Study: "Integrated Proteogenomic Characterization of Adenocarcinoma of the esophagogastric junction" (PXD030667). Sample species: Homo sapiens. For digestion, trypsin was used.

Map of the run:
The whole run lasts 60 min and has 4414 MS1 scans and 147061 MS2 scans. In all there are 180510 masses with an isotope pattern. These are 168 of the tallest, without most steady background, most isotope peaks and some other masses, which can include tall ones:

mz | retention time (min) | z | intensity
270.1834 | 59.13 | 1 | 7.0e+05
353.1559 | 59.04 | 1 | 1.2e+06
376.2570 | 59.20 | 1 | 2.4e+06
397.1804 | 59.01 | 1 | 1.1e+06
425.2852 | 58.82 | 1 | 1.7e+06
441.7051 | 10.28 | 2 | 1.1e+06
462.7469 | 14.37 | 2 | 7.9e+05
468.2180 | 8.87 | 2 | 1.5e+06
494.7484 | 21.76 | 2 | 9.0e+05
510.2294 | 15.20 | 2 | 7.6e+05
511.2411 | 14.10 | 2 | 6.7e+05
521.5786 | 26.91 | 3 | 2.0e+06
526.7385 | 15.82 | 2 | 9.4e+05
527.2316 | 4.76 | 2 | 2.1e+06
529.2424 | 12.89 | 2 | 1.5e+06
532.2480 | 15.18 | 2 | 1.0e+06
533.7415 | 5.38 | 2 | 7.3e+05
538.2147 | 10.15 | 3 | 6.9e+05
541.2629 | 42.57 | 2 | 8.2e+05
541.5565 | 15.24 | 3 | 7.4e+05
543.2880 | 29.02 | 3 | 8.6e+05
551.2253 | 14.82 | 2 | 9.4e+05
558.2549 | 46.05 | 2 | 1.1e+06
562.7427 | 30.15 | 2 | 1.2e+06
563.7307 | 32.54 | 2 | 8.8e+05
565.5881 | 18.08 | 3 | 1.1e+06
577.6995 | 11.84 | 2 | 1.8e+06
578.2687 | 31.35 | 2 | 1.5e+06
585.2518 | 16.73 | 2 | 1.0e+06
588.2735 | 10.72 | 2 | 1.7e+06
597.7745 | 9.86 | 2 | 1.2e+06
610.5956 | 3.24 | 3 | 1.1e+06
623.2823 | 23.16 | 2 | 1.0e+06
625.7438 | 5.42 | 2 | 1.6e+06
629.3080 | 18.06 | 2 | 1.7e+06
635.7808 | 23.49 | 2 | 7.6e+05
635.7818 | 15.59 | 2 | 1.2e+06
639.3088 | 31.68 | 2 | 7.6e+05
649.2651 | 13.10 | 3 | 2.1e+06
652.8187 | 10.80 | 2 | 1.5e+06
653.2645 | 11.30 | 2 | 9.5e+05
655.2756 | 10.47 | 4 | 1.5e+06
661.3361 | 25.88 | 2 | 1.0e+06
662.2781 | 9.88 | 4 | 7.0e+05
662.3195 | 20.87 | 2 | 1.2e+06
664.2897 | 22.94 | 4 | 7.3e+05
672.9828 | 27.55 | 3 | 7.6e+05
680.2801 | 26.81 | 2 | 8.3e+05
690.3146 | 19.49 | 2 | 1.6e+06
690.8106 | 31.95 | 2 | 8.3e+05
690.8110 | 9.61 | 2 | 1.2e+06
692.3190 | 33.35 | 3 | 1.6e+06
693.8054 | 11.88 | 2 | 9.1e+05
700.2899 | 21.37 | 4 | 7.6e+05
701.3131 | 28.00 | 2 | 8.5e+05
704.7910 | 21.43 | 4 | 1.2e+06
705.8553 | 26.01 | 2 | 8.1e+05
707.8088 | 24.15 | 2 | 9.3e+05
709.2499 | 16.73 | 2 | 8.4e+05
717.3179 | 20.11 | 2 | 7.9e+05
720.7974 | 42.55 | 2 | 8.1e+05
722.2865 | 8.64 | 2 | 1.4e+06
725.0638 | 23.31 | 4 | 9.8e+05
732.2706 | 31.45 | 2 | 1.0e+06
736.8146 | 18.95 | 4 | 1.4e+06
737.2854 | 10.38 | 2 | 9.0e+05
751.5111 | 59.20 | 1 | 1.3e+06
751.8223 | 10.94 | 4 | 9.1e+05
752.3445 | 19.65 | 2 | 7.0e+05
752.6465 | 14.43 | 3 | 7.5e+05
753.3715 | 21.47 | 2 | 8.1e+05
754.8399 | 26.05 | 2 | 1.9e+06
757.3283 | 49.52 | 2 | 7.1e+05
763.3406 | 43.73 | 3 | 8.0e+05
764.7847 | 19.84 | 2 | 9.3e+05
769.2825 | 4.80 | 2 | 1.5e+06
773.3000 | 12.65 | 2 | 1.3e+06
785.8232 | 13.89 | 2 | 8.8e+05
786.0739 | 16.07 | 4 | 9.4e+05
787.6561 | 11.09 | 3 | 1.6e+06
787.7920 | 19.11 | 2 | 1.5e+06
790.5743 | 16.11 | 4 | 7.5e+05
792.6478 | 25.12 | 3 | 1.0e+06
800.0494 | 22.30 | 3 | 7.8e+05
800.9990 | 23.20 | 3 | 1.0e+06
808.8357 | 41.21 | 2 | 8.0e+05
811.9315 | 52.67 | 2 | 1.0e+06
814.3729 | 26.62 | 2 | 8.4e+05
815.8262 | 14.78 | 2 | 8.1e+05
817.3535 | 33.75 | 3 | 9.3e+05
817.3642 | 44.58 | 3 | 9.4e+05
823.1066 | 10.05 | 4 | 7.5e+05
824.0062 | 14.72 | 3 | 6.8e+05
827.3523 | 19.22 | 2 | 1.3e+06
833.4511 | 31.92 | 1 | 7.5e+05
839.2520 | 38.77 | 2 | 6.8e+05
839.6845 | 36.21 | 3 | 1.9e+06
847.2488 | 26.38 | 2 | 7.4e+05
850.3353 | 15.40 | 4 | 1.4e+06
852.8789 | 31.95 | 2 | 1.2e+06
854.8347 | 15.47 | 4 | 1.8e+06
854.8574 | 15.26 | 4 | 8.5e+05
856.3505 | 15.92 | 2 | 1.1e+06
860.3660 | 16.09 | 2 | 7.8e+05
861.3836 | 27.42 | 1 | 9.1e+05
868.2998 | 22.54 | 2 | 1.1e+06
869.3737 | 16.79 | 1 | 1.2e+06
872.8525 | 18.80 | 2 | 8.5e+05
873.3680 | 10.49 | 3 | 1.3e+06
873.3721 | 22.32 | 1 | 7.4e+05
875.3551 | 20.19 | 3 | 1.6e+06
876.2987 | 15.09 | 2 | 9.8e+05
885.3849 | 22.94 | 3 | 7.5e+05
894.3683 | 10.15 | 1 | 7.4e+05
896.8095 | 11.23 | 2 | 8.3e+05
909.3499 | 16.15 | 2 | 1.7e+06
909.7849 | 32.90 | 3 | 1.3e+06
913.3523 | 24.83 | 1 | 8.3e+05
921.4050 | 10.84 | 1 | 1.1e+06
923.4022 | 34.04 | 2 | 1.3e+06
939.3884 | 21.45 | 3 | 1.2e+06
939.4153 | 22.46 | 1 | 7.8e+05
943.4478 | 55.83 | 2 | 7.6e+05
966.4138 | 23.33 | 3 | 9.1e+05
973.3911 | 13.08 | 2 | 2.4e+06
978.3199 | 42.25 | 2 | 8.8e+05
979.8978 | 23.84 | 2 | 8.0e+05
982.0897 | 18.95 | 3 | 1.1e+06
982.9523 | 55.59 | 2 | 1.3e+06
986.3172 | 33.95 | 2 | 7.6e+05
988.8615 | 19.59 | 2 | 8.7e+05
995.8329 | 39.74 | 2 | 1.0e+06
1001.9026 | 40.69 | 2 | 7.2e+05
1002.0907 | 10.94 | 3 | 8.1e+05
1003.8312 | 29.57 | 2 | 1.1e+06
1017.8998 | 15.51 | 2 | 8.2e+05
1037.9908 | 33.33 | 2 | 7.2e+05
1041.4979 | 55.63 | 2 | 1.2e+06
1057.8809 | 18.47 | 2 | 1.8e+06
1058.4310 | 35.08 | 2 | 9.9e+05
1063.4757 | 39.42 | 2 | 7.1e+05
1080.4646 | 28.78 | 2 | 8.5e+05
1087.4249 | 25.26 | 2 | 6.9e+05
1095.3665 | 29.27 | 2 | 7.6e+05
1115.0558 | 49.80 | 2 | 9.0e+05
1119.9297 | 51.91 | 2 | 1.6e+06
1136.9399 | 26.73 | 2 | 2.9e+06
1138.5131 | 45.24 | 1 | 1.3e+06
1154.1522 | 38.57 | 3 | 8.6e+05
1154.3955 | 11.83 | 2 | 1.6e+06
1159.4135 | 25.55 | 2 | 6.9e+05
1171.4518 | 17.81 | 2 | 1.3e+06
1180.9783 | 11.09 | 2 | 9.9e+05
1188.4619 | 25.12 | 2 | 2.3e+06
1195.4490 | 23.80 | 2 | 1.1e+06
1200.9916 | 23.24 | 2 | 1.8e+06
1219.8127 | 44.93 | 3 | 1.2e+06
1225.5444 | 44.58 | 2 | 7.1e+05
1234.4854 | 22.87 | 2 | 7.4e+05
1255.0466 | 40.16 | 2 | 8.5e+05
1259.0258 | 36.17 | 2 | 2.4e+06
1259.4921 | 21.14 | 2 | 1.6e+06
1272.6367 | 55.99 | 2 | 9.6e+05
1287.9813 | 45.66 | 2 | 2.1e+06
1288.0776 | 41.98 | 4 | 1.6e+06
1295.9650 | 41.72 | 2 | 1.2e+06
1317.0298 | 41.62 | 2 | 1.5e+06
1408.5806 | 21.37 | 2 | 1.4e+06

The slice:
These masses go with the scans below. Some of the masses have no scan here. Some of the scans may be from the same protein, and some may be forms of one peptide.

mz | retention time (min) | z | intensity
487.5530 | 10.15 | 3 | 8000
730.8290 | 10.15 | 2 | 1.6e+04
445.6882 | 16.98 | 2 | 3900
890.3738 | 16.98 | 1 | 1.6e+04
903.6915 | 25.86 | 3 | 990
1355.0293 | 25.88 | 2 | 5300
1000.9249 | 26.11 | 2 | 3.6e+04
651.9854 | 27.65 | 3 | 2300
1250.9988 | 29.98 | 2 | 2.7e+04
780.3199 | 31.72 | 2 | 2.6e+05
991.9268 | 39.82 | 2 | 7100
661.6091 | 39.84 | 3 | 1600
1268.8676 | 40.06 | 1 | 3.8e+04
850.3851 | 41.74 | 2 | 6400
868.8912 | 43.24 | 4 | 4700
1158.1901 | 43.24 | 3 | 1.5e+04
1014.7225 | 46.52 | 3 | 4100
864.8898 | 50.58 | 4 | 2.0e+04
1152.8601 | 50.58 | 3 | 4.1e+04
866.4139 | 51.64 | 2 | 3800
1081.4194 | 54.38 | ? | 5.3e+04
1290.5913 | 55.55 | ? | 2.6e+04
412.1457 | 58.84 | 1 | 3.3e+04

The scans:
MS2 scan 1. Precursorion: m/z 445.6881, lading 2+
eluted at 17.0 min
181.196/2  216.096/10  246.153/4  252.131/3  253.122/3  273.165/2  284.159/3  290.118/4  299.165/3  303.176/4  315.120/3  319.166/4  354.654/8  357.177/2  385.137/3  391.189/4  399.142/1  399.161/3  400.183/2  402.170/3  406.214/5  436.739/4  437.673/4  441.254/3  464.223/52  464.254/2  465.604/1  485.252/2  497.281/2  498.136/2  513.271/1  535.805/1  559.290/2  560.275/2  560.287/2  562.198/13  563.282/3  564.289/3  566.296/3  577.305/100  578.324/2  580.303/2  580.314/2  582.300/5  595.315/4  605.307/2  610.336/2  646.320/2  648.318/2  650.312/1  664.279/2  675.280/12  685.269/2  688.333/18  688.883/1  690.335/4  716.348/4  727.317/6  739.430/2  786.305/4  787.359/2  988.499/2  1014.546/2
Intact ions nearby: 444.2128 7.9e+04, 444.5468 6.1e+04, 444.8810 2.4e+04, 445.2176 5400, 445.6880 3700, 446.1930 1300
Best candidate: SQIYGS(+79.97)R (0.95)
Annotated peaks: b2 at 216.096 | y6(2+) at 402.170 | y4-H3PO4 at 464.223 | y4 at 562.198 | y5-H3PO4 at 577.305 | y5 at 675.280 | y6-NH3 at 786.305

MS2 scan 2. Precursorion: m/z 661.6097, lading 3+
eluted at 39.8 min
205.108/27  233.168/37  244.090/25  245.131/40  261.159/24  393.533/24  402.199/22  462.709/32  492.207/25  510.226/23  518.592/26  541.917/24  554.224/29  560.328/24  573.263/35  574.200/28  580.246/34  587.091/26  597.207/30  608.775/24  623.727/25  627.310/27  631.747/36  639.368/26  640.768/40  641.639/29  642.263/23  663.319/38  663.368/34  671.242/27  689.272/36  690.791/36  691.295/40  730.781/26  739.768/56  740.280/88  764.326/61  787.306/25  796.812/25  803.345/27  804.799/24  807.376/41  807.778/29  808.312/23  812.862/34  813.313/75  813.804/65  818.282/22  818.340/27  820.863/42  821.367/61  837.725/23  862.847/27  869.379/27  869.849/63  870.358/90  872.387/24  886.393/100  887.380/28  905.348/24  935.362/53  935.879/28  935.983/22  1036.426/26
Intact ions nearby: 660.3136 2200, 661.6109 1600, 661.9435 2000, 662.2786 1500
Best candidate: IMLFTNEDNPHGNDS(+79.97)AK (0.99)
Annotated peaks: b2 at 245.131 | y4-H3PO4 at 402.199 | internal FTNE at 492.207 | y6-H3PO4 at 573.263 | y11-NH3(2+) at 623.727 | y6 at 671.242 | y13-H3PO4(2+) at 690.791 | y13-H3PO4(2+) M+1 at 691.295 | y13-H2O(2+) at 730.781 | y13(2+) at 739.768 | y14-H3PO4(2+) at 764.326 | y14-NH3(2+) at 804.799 | y8-H3PO4 at 807.376 | y7 at 808.312 | y14(2+) at 813.313 | y15-H3PO4(2+) at 820.863 | y15-H3PO4(2+) M+1 at 821.367 | y15(2+) at 869.849 | y15(2+) M+1 at 870.358 | y16-H3PO4(2+) at 886.393 | y8 at 905.348 | y16(2+) at 935.362 | y10-H3PO4 at 1036.426

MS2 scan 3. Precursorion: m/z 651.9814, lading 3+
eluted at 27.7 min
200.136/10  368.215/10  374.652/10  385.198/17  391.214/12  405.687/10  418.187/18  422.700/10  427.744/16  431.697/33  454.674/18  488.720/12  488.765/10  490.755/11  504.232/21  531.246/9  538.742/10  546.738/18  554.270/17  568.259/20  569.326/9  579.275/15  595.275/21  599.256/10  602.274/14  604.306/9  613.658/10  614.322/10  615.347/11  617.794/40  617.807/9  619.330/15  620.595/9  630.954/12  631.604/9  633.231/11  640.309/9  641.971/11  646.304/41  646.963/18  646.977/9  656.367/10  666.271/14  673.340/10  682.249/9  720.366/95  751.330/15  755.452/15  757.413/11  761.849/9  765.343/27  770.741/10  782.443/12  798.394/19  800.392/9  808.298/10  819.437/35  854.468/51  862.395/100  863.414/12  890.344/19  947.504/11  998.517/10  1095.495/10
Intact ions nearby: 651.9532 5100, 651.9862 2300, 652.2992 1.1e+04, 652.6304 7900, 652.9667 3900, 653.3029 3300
Best candidate: RKDS(+79.97)AIQQQVANLQM(+15.99)K (0.90)
Annotated peaks: b7-H3PO4(2+) at 391.214 | b7-NH3(2+) at 431.697 | b8(2+) at 504.232 | b9(2+) at 568.259 | b10(2+) at 617.794 | precursor-H3PO4(3+) at 619.330 | precursor-NH3(3+) at 646.304 | y6-CH4SO at 656.367 | y6 at 720.366 | b6 at 751.330 | y7 at 819.437 | b7-NH3 at 862.395 | y8 at 947.504

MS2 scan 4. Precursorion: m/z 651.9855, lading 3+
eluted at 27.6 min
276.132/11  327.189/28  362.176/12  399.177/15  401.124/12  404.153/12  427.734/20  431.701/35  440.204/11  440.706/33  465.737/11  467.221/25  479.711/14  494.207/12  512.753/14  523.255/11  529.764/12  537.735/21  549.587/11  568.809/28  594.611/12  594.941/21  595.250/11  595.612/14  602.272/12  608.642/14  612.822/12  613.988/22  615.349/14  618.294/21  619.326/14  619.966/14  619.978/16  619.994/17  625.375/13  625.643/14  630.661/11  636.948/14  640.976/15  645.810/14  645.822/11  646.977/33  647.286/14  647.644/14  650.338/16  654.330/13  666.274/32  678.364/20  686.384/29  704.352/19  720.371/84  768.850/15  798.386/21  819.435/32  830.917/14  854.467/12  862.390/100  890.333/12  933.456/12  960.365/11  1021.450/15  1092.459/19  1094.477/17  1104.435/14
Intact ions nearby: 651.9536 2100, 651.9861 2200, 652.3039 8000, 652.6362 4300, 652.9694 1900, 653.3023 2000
Best candidate: RKDS(+79.97)AIQQQVANLQM(+15.99)K (0.90)
Annotated peaks: b6-H3PO4(2+) at 327.189 | b7-NH3(2+) at 431.701 | b7(2+) at 440.204 | y8-NH3(2+) at 465.737 | y9-NH3(2+) at 529.764 | b10-H3PO4(2+) at 568.809 | precursor-H3PO4(3+) at 619.326 | precursor-CH4SO(3+) at 630.661 | y11-NH3(2+) at 650.338 | y6 at 720.371 | y7 at 819.435 | b14(2+) at 830.917 | b7-NH3 at 862.390

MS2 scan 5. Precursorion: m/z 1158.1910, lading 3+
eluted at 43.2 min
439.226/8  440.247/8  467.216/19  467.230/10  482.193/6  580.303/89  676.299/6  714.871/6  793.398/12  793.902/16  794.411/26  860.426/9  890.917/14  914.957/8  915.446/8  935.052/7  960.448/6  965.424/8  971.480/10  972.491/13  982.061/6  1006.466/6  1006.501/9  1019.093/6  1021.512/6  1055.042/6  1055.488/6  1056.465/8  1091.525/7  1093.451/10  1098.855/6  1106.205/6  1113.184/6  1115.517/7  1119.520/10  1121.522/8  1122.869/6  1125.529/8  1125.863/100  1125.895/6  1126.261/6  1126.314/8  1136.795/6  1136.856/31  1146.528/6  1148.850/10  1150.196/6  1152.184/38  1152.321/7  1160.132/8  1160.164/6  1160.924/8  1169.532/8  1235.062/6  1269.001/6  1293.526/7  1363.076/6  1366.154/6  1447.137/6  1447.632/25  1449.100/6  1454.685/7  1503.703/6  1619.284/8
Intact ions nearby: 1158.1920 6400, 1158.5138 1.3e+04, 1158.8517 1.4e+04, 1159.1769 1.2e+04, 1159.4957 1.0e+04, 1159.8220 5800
Best candidate: HTEVLPAEEENDS(+79.97)LGADGTHGAGAM(+15.99)ESAAGVLIK (0.80); or HTEVLPAEEENDSLGADGTHGAGAM(+15.99)ES(+79.97)AAGVLIK (0.05)
The peaks do not settle the modification site.
Annotated peaks (first sequence): b8(2+) at 439.226 | b4 at 467.230 | b5 at 580.303 | y17(2+) at 793.398 | y17(2+) M+1 at 793.902 | y20(2+) at 914.957 | y21(2+) at 971.480 | b9 at 1006.501 | precursor-H3PO4(3+) at 1125.529 | precursor-CH4SO(3+) at 1136.856 | precursor-H2O(3+) at 1152.184 | y24(2+) at 1169.532 | b25(2+) at 1293.526 | y27(2+) at 1363.076 | y29(2+) at 1447.137 | y30-H3PO4(2+) at 1454.685 | y30(2+) at 1503.703 | y33-H3PO4(2+) at 1619.284

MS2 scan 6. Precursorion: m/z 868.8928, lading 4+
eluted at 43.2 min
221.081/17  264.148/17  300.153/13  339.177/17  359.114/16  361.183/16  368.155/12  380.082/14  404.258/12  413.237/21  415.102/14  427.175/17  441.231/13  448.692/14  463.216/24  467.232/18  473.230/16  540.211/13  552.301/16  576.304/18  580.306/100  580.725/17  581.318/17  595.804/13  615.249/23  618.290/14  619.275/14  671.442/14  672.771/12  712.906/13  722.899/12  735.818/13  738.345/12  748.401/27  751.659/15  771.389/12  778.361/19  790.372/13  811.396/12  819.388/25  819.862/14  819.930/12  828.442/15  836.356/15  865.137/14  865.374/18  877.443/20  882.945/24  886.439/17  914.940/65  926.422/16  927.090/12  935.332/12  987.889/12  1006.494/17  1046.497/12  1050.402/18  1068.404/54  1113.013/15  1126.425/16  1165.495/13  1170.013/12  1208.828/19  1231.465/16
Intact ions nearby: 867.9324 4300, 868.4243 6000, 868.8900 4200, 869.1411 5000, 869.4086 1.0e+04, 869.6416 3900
Best candidate: HTEVLPAEEENDS(+79.97)LGADGTHGAGAM(+15.99)ESAAGVLIK (0.75); or HTEVLPAEEENDSLGADGTHGAGAM(+15.99)ES(+79.97)AAGVLIK (0.10)
The peaks do not settle the modification site.
Annotated peaks (first sequence): b3 at 368.155 | b4 at 467.232 | b5 at 580.306 | y7 at 671.442 | b7 at 748.401 | b8 at 877.443 | y20-CH4SO(2+) at 882.945 | y19(2+) at 886.439 | y20(2+) at 914.940 | b9 at 1006.494

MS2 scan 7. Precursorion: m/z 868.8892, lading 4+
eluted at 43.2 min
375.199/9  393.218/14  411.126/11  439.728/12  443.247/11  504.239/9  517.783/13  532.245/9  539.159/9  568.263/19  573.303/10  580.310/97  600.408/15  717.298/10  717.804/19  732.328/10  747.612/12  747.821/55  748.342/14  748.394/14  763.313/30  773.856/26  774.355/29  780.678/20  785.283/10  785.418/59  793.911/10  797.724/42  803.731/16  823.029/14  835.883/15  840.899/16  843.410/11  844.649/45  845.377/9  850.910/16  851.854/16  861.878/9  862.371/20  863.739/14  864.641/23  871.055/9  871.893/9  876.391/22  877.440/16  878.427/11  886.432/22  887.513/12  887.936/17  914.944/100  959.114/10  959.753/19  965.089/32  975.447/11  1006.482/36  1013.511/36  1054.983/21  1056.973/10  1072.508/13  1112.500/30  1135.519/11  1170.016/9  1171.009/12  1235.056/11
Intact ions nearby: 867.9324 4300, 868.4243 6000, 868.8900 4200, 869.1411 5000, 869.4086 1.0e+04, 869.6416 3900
Best candidate: HTEVLPAEEENDS(+79.97)LGADGTHGAGAM(+15.99)ESAAGVLIK (0.90)
Annotated peaks: internal TEVL at 443.247 | y10(2+) at 517.783 | b10(2+) at 568.263 | y12-NH3(2+) at 573.303 | b5 at 580.310 | y6 at 600.408 | b13-H3PO4(2+) at 717.298 | b7 at 748.394 | b14-H3PO4(2+) at 773.856 | b14-H3PO4(2+) M+1 at 774.355 | y25(3+) at 823.029 | y18(2+) at 850.910 | precursor-NH3(4+) at 864.641 | b8 at 877.440 | y19(2+) at 886.432 | y9 at 887.513 | y20(2+) at 914.944 | y29(3+) at 965.089 | b9 at 1006.482 | y22(2+) at 1054.983 | y23(2+) at 1112.500 | b10 at 1135.519 | b24-H3PO4(2+) at 1171.009

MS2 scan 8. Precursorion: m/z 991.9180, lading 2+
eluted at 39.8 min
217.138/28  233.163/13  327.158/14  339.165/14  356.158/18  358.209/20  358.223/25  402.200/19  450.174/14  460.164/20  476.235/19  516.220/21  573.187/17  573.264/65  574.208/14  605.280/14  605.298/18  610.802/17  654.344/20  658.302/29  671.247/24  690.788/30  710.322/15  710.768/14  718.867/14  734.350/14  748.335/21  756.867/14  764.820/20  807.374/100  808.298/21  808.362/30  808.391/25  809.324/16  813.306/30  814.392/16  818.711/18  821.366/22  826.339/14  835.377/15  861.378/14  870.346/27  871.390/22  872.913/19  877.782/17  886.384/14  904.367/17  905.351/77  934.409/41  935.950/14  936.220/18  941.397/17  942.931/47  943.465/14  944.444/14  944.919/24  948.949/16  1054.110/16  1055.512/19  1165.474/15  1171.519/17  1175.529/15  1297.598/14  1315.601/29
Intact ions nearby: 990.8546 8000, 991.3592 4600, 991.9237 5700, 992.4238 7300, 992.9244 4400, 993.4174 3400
The same neutral mass as scan 2, at another charge and at about the same time. Recurring here: that scan's y6, y7, y8 and y14(2+).
Best candidate: IMLFTNEDNPHGNDS(+79.97)AK (0.99)
Annotated peaks: a2 at 217.138 | b3 at 358.223 | y4-H3PO4 at 402.200 | internal TNED at 460.164 | y6-H3PO4 at 573.264 | y6 at 671.247 | y13-H3PO4(2+) at 690.788 | y7-H3PO4 at 710.322 | y8-H3PO4 at 807.374 | y7 at 808.298 | y14(2+) at 813.306 | y16-H3PO4(2+) at 886.384 | y8 at 905.351 | precursor-H3PO4(2+) at 942.931 | y11-H3PO4 at 1165.474 | b10 at 1175.529

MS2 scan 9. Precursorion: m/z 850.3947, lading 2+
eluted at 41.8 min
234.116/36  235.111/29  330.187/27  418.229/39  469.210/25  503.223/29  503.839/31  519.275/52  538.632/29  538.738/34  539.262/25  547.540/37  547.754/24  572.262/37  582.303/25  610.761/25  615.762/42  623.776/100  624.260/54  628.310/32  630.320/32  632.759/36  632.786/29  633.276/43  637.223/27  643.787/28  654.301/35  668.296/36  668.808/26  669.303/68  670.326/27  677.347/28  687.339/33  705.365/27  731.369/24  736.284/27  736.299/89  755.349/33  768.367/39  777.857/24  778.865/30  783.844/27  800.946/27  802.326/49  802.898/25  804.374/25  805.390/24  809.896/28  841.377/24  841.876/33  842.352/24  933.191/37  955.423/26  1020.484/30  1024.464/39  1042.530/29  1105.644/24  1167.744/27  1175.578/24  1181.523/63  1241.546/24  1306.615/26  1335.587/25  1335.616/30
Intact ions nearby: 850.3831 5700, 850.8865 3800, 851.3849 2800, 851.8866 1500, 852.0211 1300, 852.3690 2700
Best candidate: TRS(+79.97)PDVISSASTALSQ (0.45)
Annotated peaks: y4 at 418.229 | b9-H2O(2+) at 503.223 | y5 at 519.275 | b10-H2O(2+) at 538.738 | b5-H3PO4 at 539.262 | b10(2+) at 547.754 | b13-H3PO4(2+) at 628.310 | b12-H2O(2+) at 632.786 | b12-NH3(2+) at 633.276 | b5 at 637.223 | b13-H2O(2+) at 668.296 | y7 at 677.347 | b6 at 736.299 | b15-H2O(2+) at 768.367 | precursor-H2O(2+) at 841.377 | precursor-NH3(2+) at 841.876 | b11 at 1181.523 | b13-H2O at 1335.587

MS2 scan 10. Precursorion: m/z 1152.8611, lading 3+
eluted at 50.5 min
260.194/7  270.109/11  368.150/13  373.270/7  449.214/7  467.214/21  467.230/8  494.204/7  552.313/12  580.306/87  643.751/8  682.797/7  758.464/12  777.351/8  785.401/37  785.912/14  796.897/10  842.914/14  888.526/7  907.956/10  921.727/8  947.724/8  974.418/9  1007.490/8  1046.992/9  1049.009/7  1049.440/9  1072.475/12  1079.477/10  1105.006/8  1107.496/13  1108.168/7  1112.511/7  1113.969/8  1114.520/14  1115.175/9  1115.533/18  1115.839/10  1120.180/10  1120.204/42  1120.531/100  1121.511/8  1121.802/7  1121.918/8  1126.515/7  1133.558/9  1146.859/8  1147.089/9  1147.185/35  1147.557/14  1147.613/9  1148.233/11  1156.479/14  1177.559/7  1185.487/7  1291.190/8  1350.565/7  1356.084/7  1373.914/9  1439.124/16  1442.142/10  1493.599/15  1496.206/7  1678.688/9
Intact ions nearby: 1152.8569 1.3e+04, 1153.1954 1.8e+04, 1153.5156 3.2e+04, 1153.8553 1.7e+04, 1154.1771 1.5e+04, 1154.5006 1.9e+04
Against scan 7, this peptide measures about 15.97 Da lighter. The peaks in common include that scan's b5. Moved by the same mass, divided by the ion's charge: scan 7's y18(2+) to 842.914, y22(2+) to 1046.992.
Best candidate: HTEVLPAEEENDS(+79.97)LGADGTHGAGAMESAAGVLIK (0.90)
Annotated peaks: y2 at 260.194 | b3 at 368.150 | b4-H2O at 449.214 | b4 at 467.230 | a5 at 552.313 | b5 at 580.306 | b12(2+) at 682.797 | y8 at 758.464 | y17(2+) at 785.401 | y18(2+) at 842.914 | b19-H3PO4(2+) at 974.418 | y22(2+) at 1046.992 | y24-H3PO4(2+) at 1112.511 | precursor-H3PO4(3+) at 1120.204 | precursor-H3PO4(3+) M+1 at 1120.531 | precursor-H2O(3+) at 1146.859 | precursor-NH3(3+) at 1147.185 | y29(2+) at 1439.124 | y31-H3PO4(2+) at 1496.206

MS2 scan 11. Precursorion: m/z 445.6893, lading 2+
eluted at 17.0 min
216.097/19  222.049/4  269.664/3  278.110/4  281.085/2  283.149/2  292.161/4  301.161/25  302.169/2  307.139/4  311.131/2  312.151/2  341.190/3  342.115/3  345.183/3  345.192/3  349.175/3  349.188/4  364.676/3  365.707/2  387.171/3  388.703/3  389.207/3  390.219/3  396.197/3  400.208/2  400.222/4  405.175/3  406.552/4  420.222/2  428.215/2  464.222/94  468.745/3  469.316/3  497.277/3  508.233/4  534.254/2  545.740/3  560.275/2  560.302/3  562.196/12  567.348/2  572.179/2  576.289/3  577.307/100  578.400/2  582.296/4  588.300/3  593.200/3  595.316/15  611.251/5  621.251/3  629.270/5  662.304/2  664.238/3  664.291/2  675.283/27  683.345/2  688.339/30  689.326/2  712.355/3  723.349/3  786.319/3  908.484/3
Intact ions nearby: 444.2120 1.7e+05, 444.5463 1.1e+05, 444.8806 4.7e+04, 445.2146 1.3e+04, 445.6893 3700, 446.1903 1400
The same precursor as scan 1 and at about the same time. Recurring here: that scan's b2, y4 and y5.
Best candidate: SQIYGS(+79.97)R (0.98)
Annotated peaks: b2 at 216.097 | y3-H3PO4 at 301.161 | b3-NH3 at 312.151 | y2 at 342.115 | y4-H3PO4 at 464.222 | y4 at 562.196 | y5-H3PO4 at 577.307 | y5 at 675.283 | y6-NH3 at 786.319

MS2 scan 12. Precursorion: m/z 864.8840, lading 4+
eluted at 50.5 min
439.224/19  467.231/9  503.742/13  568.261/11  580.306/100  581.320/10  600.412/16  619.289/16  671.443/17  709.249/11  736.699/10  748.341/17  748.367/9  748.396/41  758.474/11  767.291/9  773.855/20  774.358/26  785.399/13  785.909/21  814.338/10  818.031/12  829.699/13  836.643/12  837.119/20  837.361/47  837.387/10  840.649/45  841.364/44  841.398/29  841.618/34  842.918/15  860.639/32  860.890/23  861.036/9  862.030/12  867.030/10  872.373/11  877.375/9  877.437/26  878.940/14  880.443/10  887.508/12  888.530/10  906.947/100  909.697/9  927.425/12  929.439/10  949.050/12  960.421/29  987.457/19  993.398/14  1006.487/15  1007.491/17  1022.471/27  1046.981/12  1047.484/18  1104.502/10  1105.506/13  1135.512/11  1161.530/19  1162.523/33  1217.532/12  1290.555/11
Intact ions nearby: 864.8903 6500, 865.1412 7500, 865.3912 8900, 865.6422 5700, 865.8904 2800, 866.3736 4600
The same neutral mass as scan 10, at another charge and at about the same time. Recurring here: that scan's b4, b5, y8, y17(2+), y18(2+) and y22(2+).
Best candidate: HTEVLPAEEENDS(+79.97)LGADGTHGAGAMESAAGVLIK (0.90)
Annotated peaks: b8(2+) at 439.224 | b4 at 467.231 | b9(2+) at 503.742 | b10(2+) at 568.261 | b5 at 580.306 | y6 at 600.412 | y7 at 671.443 | b7 at 748.396 | y8 at 758.474 | b14-H3PO4(2+) at 773.855 | b14-H3PO4(2+) M+1 at 774.358 | y17(2+) at 785.399 | b14-NH3(2+) at 814.338 | y18(2+) at 842.918 | precursor-NH3(4+) at 860.639 | precursor-NH3(4+) M+1 at 860.890 | b8 at 877.437 | y9 at 887.508 | y20(2+) at 906.947 | y28(3+) at 927.425 | b9 at 1006.487 | b9 M+1 at 1007.491 | y22(2+) at 1046.981 | y22(2+) M+1 at 1047.484 | y23(2+) at 1104.502 | b10 at 1135.512 | y24(2+) at 1161.530 | y25-NH3(2+) at 1217.532 | y26(2+) at 1290.555

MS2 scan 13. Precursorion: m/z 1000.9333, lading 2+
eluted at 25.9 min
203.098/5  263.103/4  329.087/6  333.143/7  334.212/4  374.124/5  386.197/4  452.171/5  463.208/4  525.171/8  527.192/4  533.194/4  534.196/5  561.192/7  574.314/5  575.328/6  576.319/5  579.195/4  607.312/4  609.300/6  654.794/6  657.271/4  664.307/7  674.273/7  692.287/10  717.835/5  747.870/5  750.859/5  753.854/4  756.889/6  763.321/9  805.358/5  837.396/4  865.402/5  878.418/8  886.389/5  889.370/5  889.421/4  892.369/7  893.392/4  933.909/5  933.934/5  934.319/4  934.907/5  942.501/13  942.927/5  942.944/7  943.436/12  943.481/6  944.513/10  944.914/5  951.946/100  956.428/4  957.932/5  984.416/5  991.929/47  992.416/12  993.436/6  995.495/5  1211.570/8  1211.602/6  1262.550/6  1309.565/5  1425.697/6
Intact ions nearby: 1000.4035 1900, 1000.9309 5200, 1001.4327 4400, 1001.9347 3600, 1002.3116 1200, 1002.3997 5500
Best candidate: ETC(+57.02)STLAES(+79.97)PRN(+0.98)GLQEK (0.50)
Annotated peaks: a2 at 203.098 | y3-H2O at 386.197 | b5-H2O at 561.192 | y5 at 574.314 | b5 at 579.195 | b6-H2O at 674.273 | b6 at 692.287 | y14-H3PO4(2+) at 756.889 | b7 at 763.321 | b8 at 892.369 | y8 at 942.501 | precursor-H3PO4(2+) at 951.946 | precursor-H2O(2+) at 991.929 | precursor-NH3(2+) at 992.416 | y11-H3PO4 at 1211.602 | y11 at 1309.565

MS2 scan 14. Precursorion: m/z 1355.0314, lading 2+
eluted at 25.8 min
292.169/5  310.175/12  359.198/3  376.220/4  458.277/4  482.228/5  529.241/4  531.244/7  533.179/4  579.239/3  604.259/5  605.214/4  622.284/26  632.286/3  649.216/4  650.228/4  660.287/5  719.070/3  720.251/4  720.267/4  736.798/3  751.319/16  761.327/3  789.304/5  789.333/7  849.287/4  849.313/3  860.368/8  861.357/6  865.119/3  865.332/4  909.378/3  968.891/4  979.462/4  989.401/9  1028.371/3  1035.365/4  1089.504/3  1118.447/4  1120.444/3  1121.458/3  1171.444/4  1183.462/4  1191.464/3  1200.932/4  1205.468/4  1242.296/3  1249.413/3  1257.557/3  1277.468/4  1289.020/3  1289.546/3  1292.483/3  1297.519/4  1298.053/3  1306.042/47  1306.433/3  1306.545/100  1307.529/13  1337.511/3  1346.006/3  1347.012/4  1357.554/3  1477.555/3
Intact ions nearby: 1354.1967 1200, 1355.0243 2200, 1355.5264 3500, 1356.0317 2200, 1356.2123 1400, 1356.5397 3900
Best candidate: KTEGDEEAEEEQEENLEAS(+79.97)GDYK (0.99)
Annotated peaks: y2-H2O at 292.169 | y2 at 310.175 | b3 at 359.198 | y4 at 482.228 | b5 at 531.244 | y6-H3PO4 at 622.284 | y5 at 649.216 | b6 at 660.287 | y6 at 720.267 | y7-H3PO4 at 751.319 | b7 at 789.333 | y7 at 849.313 | b8 at 860.368 | b15-H2O(2+) at 865.332 | b9 at 989.401 | b10 at 1118.447 | b21-H2O(2+) at 1191.464 | y10 at 1205.468 | precursor-H3PO4(2+) at 1306.042 | precursor-H3PO4(2+) M+1 at 1306.545 | precursor-H2O(2+) at 1346.006 | b12-H2O at 1357.554

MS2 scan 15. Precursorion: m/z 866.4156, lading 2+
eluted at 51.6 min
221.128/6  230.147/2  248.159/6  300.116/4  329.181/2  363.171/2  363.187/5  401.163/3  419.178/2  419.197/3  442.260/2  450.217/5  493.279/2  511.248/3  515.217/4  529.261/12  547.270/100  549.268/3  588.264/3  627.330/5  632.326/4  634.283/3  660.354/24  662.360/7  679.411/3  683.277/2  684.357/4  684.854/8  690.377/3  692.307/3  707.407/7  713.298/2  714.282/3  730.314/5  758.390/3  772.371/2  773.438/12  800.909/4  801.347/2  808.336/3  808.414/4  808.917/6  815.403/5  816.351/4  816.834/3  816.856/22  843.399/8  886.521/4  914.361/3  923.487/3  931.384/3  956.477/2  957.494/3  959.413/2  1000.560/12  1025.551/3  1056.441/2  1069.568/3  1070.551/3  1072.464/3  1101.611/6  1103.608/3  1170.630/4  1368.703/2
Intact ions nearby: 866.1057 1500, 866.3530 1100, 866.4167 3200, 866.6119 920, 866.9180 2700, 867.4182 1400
Best candidate: TFNTS(+79.97)TGGLLLPSDTK (0.75); or TFNT(+79.97)STGGLLLPSDTK (0.20)
The peaks do not settle the modification site.
Annotated peaks (first sequence): a2 at 221.128 | y2-H2O at 230.147 | y2 at 248.159 | internal PSD at 300.116 | internal TGGL at 329.181 | y3 at 363.187 | internal PSDT at 401.163 | y4 at 450.217 | y5-H2O at 529.261 | y5 at 547.270 | b6-H3PO4 at 634.283 | y6 at 660.354 | y7 at 773.438 | y8 at 886.521 | y10 at 1000.560 | b10 at 1072.464 | y11 at 1101.611 | y12-H3PO4 at 1170.630

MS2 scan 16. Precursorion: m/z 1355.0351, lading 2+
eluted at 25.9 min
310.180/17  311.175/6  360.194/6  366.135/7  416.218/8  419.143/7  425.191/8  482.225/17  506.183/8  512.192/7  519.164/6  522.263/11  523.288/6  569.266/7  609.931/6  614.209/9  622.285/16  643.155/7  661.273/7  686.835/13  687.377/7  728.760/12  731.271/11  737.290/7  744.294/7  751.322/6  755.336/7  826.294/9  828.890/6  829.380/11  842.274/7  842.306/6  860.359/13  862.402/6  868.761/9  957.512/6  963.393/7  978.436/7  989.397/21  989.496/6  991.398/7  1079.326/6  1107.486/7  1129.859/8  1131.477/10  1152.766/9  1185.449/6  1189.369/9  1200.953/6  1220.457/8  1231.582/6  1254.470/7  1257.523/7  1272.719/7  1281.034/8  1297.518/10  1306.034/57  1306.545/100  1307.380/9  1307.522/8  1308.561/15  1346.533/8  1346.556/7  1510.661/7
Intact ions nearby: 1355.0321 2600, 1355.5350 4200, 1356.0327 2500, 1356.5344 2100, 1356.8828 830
The same precursor as scan 14 and at about the same time. Shared peaks include scan 14's b8, b9, y2 and y4.
Best candidate: KTEGDEEAEEEQEENLEAS(+79.97)GDYK (0.90)
Annotated peaks: y2 at 310.180 | b4 at 416.218 | y4 at 482.225 | y6-H3PO4 at 622.285 | b13-NH3(2+) at 744.294 | y7-H3PO4 at 751.322 | b8 at 860.359 | y9-H3PO4 at 978.436 | b9 at 989.397 | y10-H3PO4 at 1107.486 | precursor-H3PO4(2+) at 1306.034 | precursor-H3PO4(2+) M+1 at 1306.545 | precursor-NH3(2+) at 1346.533

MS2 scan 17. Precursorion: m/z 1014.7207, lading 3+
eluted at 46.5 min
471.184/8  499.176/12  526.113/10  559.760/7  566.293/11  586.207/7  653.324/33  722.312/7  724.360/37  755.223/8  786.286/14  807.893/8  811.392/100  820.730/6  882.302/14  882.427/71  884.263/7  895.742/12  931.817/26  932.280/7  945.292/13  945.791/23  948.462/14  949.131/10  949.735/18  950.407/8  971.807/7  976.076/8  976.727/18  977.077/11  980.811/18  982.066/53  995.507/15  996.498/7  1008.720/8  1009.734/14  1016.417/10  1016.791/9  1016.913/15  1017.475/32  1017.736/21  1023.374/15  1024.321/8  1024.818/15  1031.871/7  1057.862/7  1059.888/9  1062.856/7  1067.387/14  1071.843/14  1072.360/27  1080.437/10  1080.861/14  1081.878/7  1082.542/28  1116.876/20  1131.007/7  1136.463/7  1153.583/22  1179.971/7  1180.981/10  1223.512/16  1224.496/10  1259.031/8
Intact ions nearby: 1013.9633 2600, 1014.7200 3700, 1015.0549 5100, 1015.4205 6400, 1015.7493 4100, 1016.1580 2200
Best candidate: DS(+79.97)QDASAEQS(+79.97)DHDDEVASLASASGGFGTK (0.95)
Annotated peaks: b5-H3PO4 at 499.176 | b4 at 526.113 | y6 at 566.293 | b6-H3PO4 at 586.207 | y7 at 653.324 | y8 at 724.360 | b7 at 755.223 | b8-H3PO4 at 786.286 | y9 at 811.392 | y10 at 882.427 | b8 at 884.263 | b15(2+) at 895.742 | b17-H3PO4(2+) at 931.817 | b16(2+) at 945.292 | b16(2+) M+1 at 945.791 | b17-H2O(2+) at 971.807 | b17(2+) at 980.811 | precursor-H3PO4(3+) at 982.066 | y11 at 995.507 | precursor-H2O(3+) at 1008.720 | b18(2+) at 1024.321 | b18(2+) M+1 at 1024.818 | b19-H3PO4(2+) at 1031.871 | b20-H3PO4(2+) at 1067.387 | b19-H2O(2+) at 1071.843 | b19-NH3(2+) at 1072.360 | b19(2+) at 1080.861 | y12 at 1082.542 | y23-H3PO4(2+) at 1131.007 | y13 at 1153.583 | y23(2+) at 1179.971 | y24(2+) at 1223.512 | y25(2+) at 1259.031

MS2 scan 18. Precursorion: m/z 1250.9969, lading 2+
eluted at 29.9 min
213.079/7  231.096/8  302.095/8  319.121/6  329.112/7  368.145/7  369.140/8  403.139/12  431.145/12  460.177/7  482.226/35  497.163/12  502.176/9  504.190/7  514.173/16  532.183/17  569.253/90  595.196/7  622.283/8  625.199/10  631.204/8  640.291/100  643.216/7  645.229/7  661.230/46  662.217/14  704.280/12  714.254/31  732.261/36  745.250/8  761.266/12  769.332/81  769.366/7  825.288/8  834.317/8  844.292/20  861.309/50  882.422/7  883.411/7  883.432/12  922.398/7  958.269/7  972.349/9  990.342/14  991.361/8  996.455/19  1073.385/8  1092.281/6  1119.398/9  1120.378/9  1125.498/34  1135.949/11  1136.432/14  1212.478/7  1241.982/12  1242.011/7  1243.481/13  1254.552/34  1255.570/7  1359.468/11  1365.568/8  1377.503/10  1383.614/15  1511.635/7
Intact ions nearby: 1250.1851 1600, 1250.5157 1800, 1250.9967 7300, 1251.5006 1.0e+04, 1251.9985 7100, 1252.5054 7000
Best candidate: TEGDEEAEEEQEENLEASGDYK (0.99)
Annotated peaks: b2 at 231.096 | internal EGD at 302.095 | b4 at 403.139 | y4 at 482.226 | a5 at 504.190 | b5-H2O at 514.173 | b5 at 532.183 | y5 at 569.253 | y6-H2O at 622.283 | y6 at 640.291 | b6-H2O at 643.216 | b6 at 661.230 | b7-H2O at 714.254 | b7 at 732.261 | y7 at 769.332 | b8 at 861.309 | y8 at 882.422 | b9-H2O at 972.349 | b9 at 990.342 | y9 at 996.455 | b10 at 1119.398 | y10 at 1125.498 | y20(2+) at 1135.949 | precursor-H2O(2+) at 1241.982 | y11 at 1254.552 | b12-NH3 at 1359.468 | y12-NH3 at 1365.568 | y13 at 1511.635

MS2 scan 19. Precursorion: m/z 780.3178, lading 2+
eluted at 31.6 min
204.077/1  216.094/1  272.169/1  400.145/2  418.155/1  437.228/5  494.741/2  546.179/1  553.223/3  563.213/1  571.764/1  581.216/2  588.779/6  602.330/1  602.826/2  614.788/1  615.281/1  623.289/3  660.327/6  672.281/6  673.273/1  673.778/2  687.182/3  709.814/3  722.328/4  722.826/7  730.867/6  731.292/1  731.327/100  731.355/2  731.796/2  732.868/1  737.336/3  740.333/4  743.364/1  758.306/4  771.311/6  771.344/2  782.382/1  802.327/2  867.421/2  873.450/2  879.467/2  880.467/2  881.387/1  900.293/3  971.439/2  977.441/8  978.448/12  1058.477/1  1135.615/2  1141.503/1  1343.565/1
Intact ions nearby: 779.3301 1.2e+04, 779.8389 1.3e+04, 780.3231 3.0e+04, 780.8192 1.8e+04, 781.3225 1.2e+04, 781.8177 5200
Best candidate: TDS(+79.97)TSDGRPAWMR (0.90)
Annotated peaks: y7(2+) at 437.228 | y8(2+) at 494.741 | y10(2+) at 588.779 | y11-H3PO4(2+) at 623.289 | y5 at 660.327 | y11(2+) at 672.281 | b6 at 687.182 | precursor-H3PO4(2+) at 731.327 | precursor-H2O(2+) at 771.311 | b8-H3PO4 at 802.327 | y7 at 873.450 | y8-NH3 at 971.439 | y9-NH3 at 1058.477 | y11 at 1343.565

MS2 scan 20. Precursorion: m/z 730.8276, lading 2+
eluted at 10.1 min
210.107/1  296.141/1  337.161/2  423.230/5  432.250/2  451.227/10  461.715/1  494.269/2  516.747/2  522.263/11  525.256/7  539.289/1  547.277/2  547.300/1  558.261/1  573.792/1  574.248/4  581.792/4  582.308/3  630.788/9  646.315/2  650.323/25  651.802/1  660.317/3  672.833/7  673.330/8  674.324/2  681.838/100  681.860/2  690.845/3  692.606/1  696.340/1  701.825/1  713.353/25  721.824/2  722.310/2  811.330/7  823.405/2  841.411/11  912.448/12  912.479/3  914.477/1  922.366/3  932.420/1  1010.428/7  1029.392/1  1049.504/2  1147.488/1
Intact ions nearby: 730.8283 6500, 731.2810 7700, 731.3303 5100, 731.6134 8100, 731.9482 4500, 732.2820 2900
Best candidate: AEIHAQPS(+79.97)DKER (0.99)
Annotated peaks: internal HAQ at 337.161 | a4 at 423.230 | y3 at 432.250 | b4 at 451.227 | a5 at 494.269 | b5 at 522.263 | y9-H3PO4(2+) at 525.256 | y4 at 547.277 | y9(2+) at 574.248 | y10-H3PO4(2+) at 581.792 | y10(2+) at 630.788 | y11-H3PO4(2+) at 646.315 | b6 at 650.323 | precursor-H3PO4(2+) at 681.838 | y6-H3PO4 at 713.353 | precursor-H2O(2+) at 721.824 | precursor-NH3(2+) at 722.310 | y6 at 811.330 | y7-H3PO4 at 841.411 | y8-H3PO4 at 912.448 | y7-NH3 at 922.366 | y8 at 1010.428 | b9 at 1029.392 | y9-H3PO4 at 1049.504 | y9 at 1147.488

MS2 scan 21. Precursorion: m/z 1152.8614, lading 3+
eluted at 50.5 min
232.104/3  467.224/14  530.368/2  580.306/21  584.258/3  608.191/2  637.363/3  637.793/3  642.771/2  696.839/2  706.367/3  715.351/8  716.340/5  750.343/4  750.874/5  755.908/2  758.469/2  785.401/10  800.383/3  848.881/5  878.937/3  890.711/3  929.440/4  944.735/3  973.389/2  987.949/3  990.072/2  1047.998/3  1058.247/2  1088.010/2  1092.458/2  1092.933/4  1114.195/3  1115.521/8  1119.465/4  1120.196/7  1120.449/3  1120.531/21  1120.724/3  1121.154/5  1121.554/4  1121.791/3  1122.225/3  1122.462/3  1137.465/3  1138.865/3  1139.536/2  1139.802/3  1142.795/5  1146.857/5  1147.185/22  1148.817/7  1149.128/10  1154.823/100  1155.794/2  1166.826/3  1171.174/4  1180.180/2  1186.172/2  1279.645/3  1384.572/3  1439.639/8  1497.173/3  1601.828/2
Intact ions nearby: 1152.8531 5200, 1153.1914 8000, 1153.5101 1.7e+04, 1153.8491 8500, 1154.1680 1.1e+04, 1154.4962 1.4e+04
The same precursor as scan 10 and at about the same time. Recurring here: that scan's b4, b5, y8 and y17(2+).
Best candidate: HTEVLPAEEENDS(+79.97)LGADGTHGAGAMESAAGVLIK (0.60)
Annotated peaks: b4 at 467.224 | b5 at 580.306 | y15(2+) at 706.367 | y8 at 758.469 | y17(2+) at 785.401 | precursor-H3PO4(3+) at 1120.196 | b21(2+) at 1120.449 | precursor-H3PO4(3+) M+1 at 1120.531 | precursor-H2O(3+) at 1146.857 | precursor-NH3(3+) at 1147.185

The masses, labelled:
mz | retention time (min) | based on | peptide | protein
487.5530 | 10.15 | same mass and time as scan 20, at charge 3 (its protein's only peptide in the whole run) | AEIHAQPS(+79.97)DKER | ITGA6 (or a close relative) (rests on one peptide)
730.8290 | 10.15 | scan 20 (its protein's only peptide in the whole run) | AEIHAQPS(+79.97)DKER | ITGA6 (or a close relative) (rests on one peptide)
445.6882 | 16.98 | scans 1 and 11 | SQIYGS(+79.97)R | XRCC6
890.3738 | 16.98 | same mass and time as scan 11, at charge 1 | SQIYGS(+79.97)R | XRCC6
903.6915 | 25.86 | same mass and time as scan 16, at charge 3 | KTEGDEEAEEEQEENLEAS(+79.97)GDYK | XRCC6
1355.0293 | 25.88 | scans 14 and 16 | KTEGDEEAEEEQEENLEAS(+79.97)GDYK | XRCC6
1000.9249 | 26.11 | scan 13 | ETC(+57.02)STLAES(+79.97)PRN(+0.98)GLQEK (uncertain) | EDC4, if the peptide is right
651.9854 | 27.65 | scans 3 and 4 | RKDS(+79.97)AIQQQVANLQM(+15.99)K | DYNC1H1
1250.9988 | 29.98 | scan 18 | TEGDEEAEEEQEENLEASGDYK | XRCC6
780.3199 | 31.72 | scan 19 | TDS(+79.97)TSDGRPAWMR | DYNC1H1
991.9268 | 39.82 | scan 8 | IMLFTNEDNPHGNDS(+79.97)AK | XRCC6
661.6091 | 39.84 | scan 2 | IMLFTNEDNPHGNDS(+79.97)AK | XRCC6
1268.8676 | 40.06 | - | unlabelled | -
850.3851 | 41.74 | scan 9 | TRS(+79.97)PDVISSASTALSQ (only a guess) | EDC4, if the peptide is right
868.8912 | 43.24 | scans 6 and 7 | HTEVLPAEEENDS(+79.97)LGADGTHGAGAM(+15.99)ESAAGVLIK | EDC4
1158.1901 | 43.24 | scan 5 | HTEVLPAEEENDS(+79.97)LGADGTHGAGAM(+15.99)ESAAGVLIK (site uncertain) | EDC4
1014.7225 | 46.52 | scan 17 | DS(+79.97)QDASAEQS(+79.97)DHDDEVASLASASGGFGTK | EDC4
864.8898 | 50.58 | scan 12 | HTEVLPAEEENDS(+79.97)LGADGTHGAGAMESAAGVLIK | EDC4
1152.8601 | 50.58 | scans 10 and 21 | HTEVLPAEEENDS(+79.97)LGADGTHGAGAMESAAGVLIK | EDC4
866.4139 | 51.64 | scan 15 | TFNTS(+79.97)TGGLLLPSDTK (site uncertain) | XRCC6
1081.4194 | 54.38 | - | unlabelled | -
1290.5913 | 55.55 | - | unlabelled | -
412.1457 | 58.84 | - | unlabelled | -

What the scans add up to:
- Scans 1, 2, 8, 11, 14, 15, 16 and 18: 5 peptides of X-ray repair cross-complementing protein 6 (XRCC6, P12956). These scans cover residues 9-31, 166-182, 302-317 and 319-325 of its 609 residues.
- Scans 3, 4 and 19: 2 peptides of Cytoplasmic dynein 1 heavy chain 1 (DYNC1H1, Q14204). These scans cover residues 1227-1242 and 4366-4378 of its 4646 residues.
- Scans 5, 6, 7, 10, 12 and 17: 2 peptides of Enhancer of mRNA-decapping protein 4 (EDC4, Q6P2E9). These scans cover residues 474-507 and 870-898 of its 1401 residues. Scans 9, 13 and 21 may belong here too.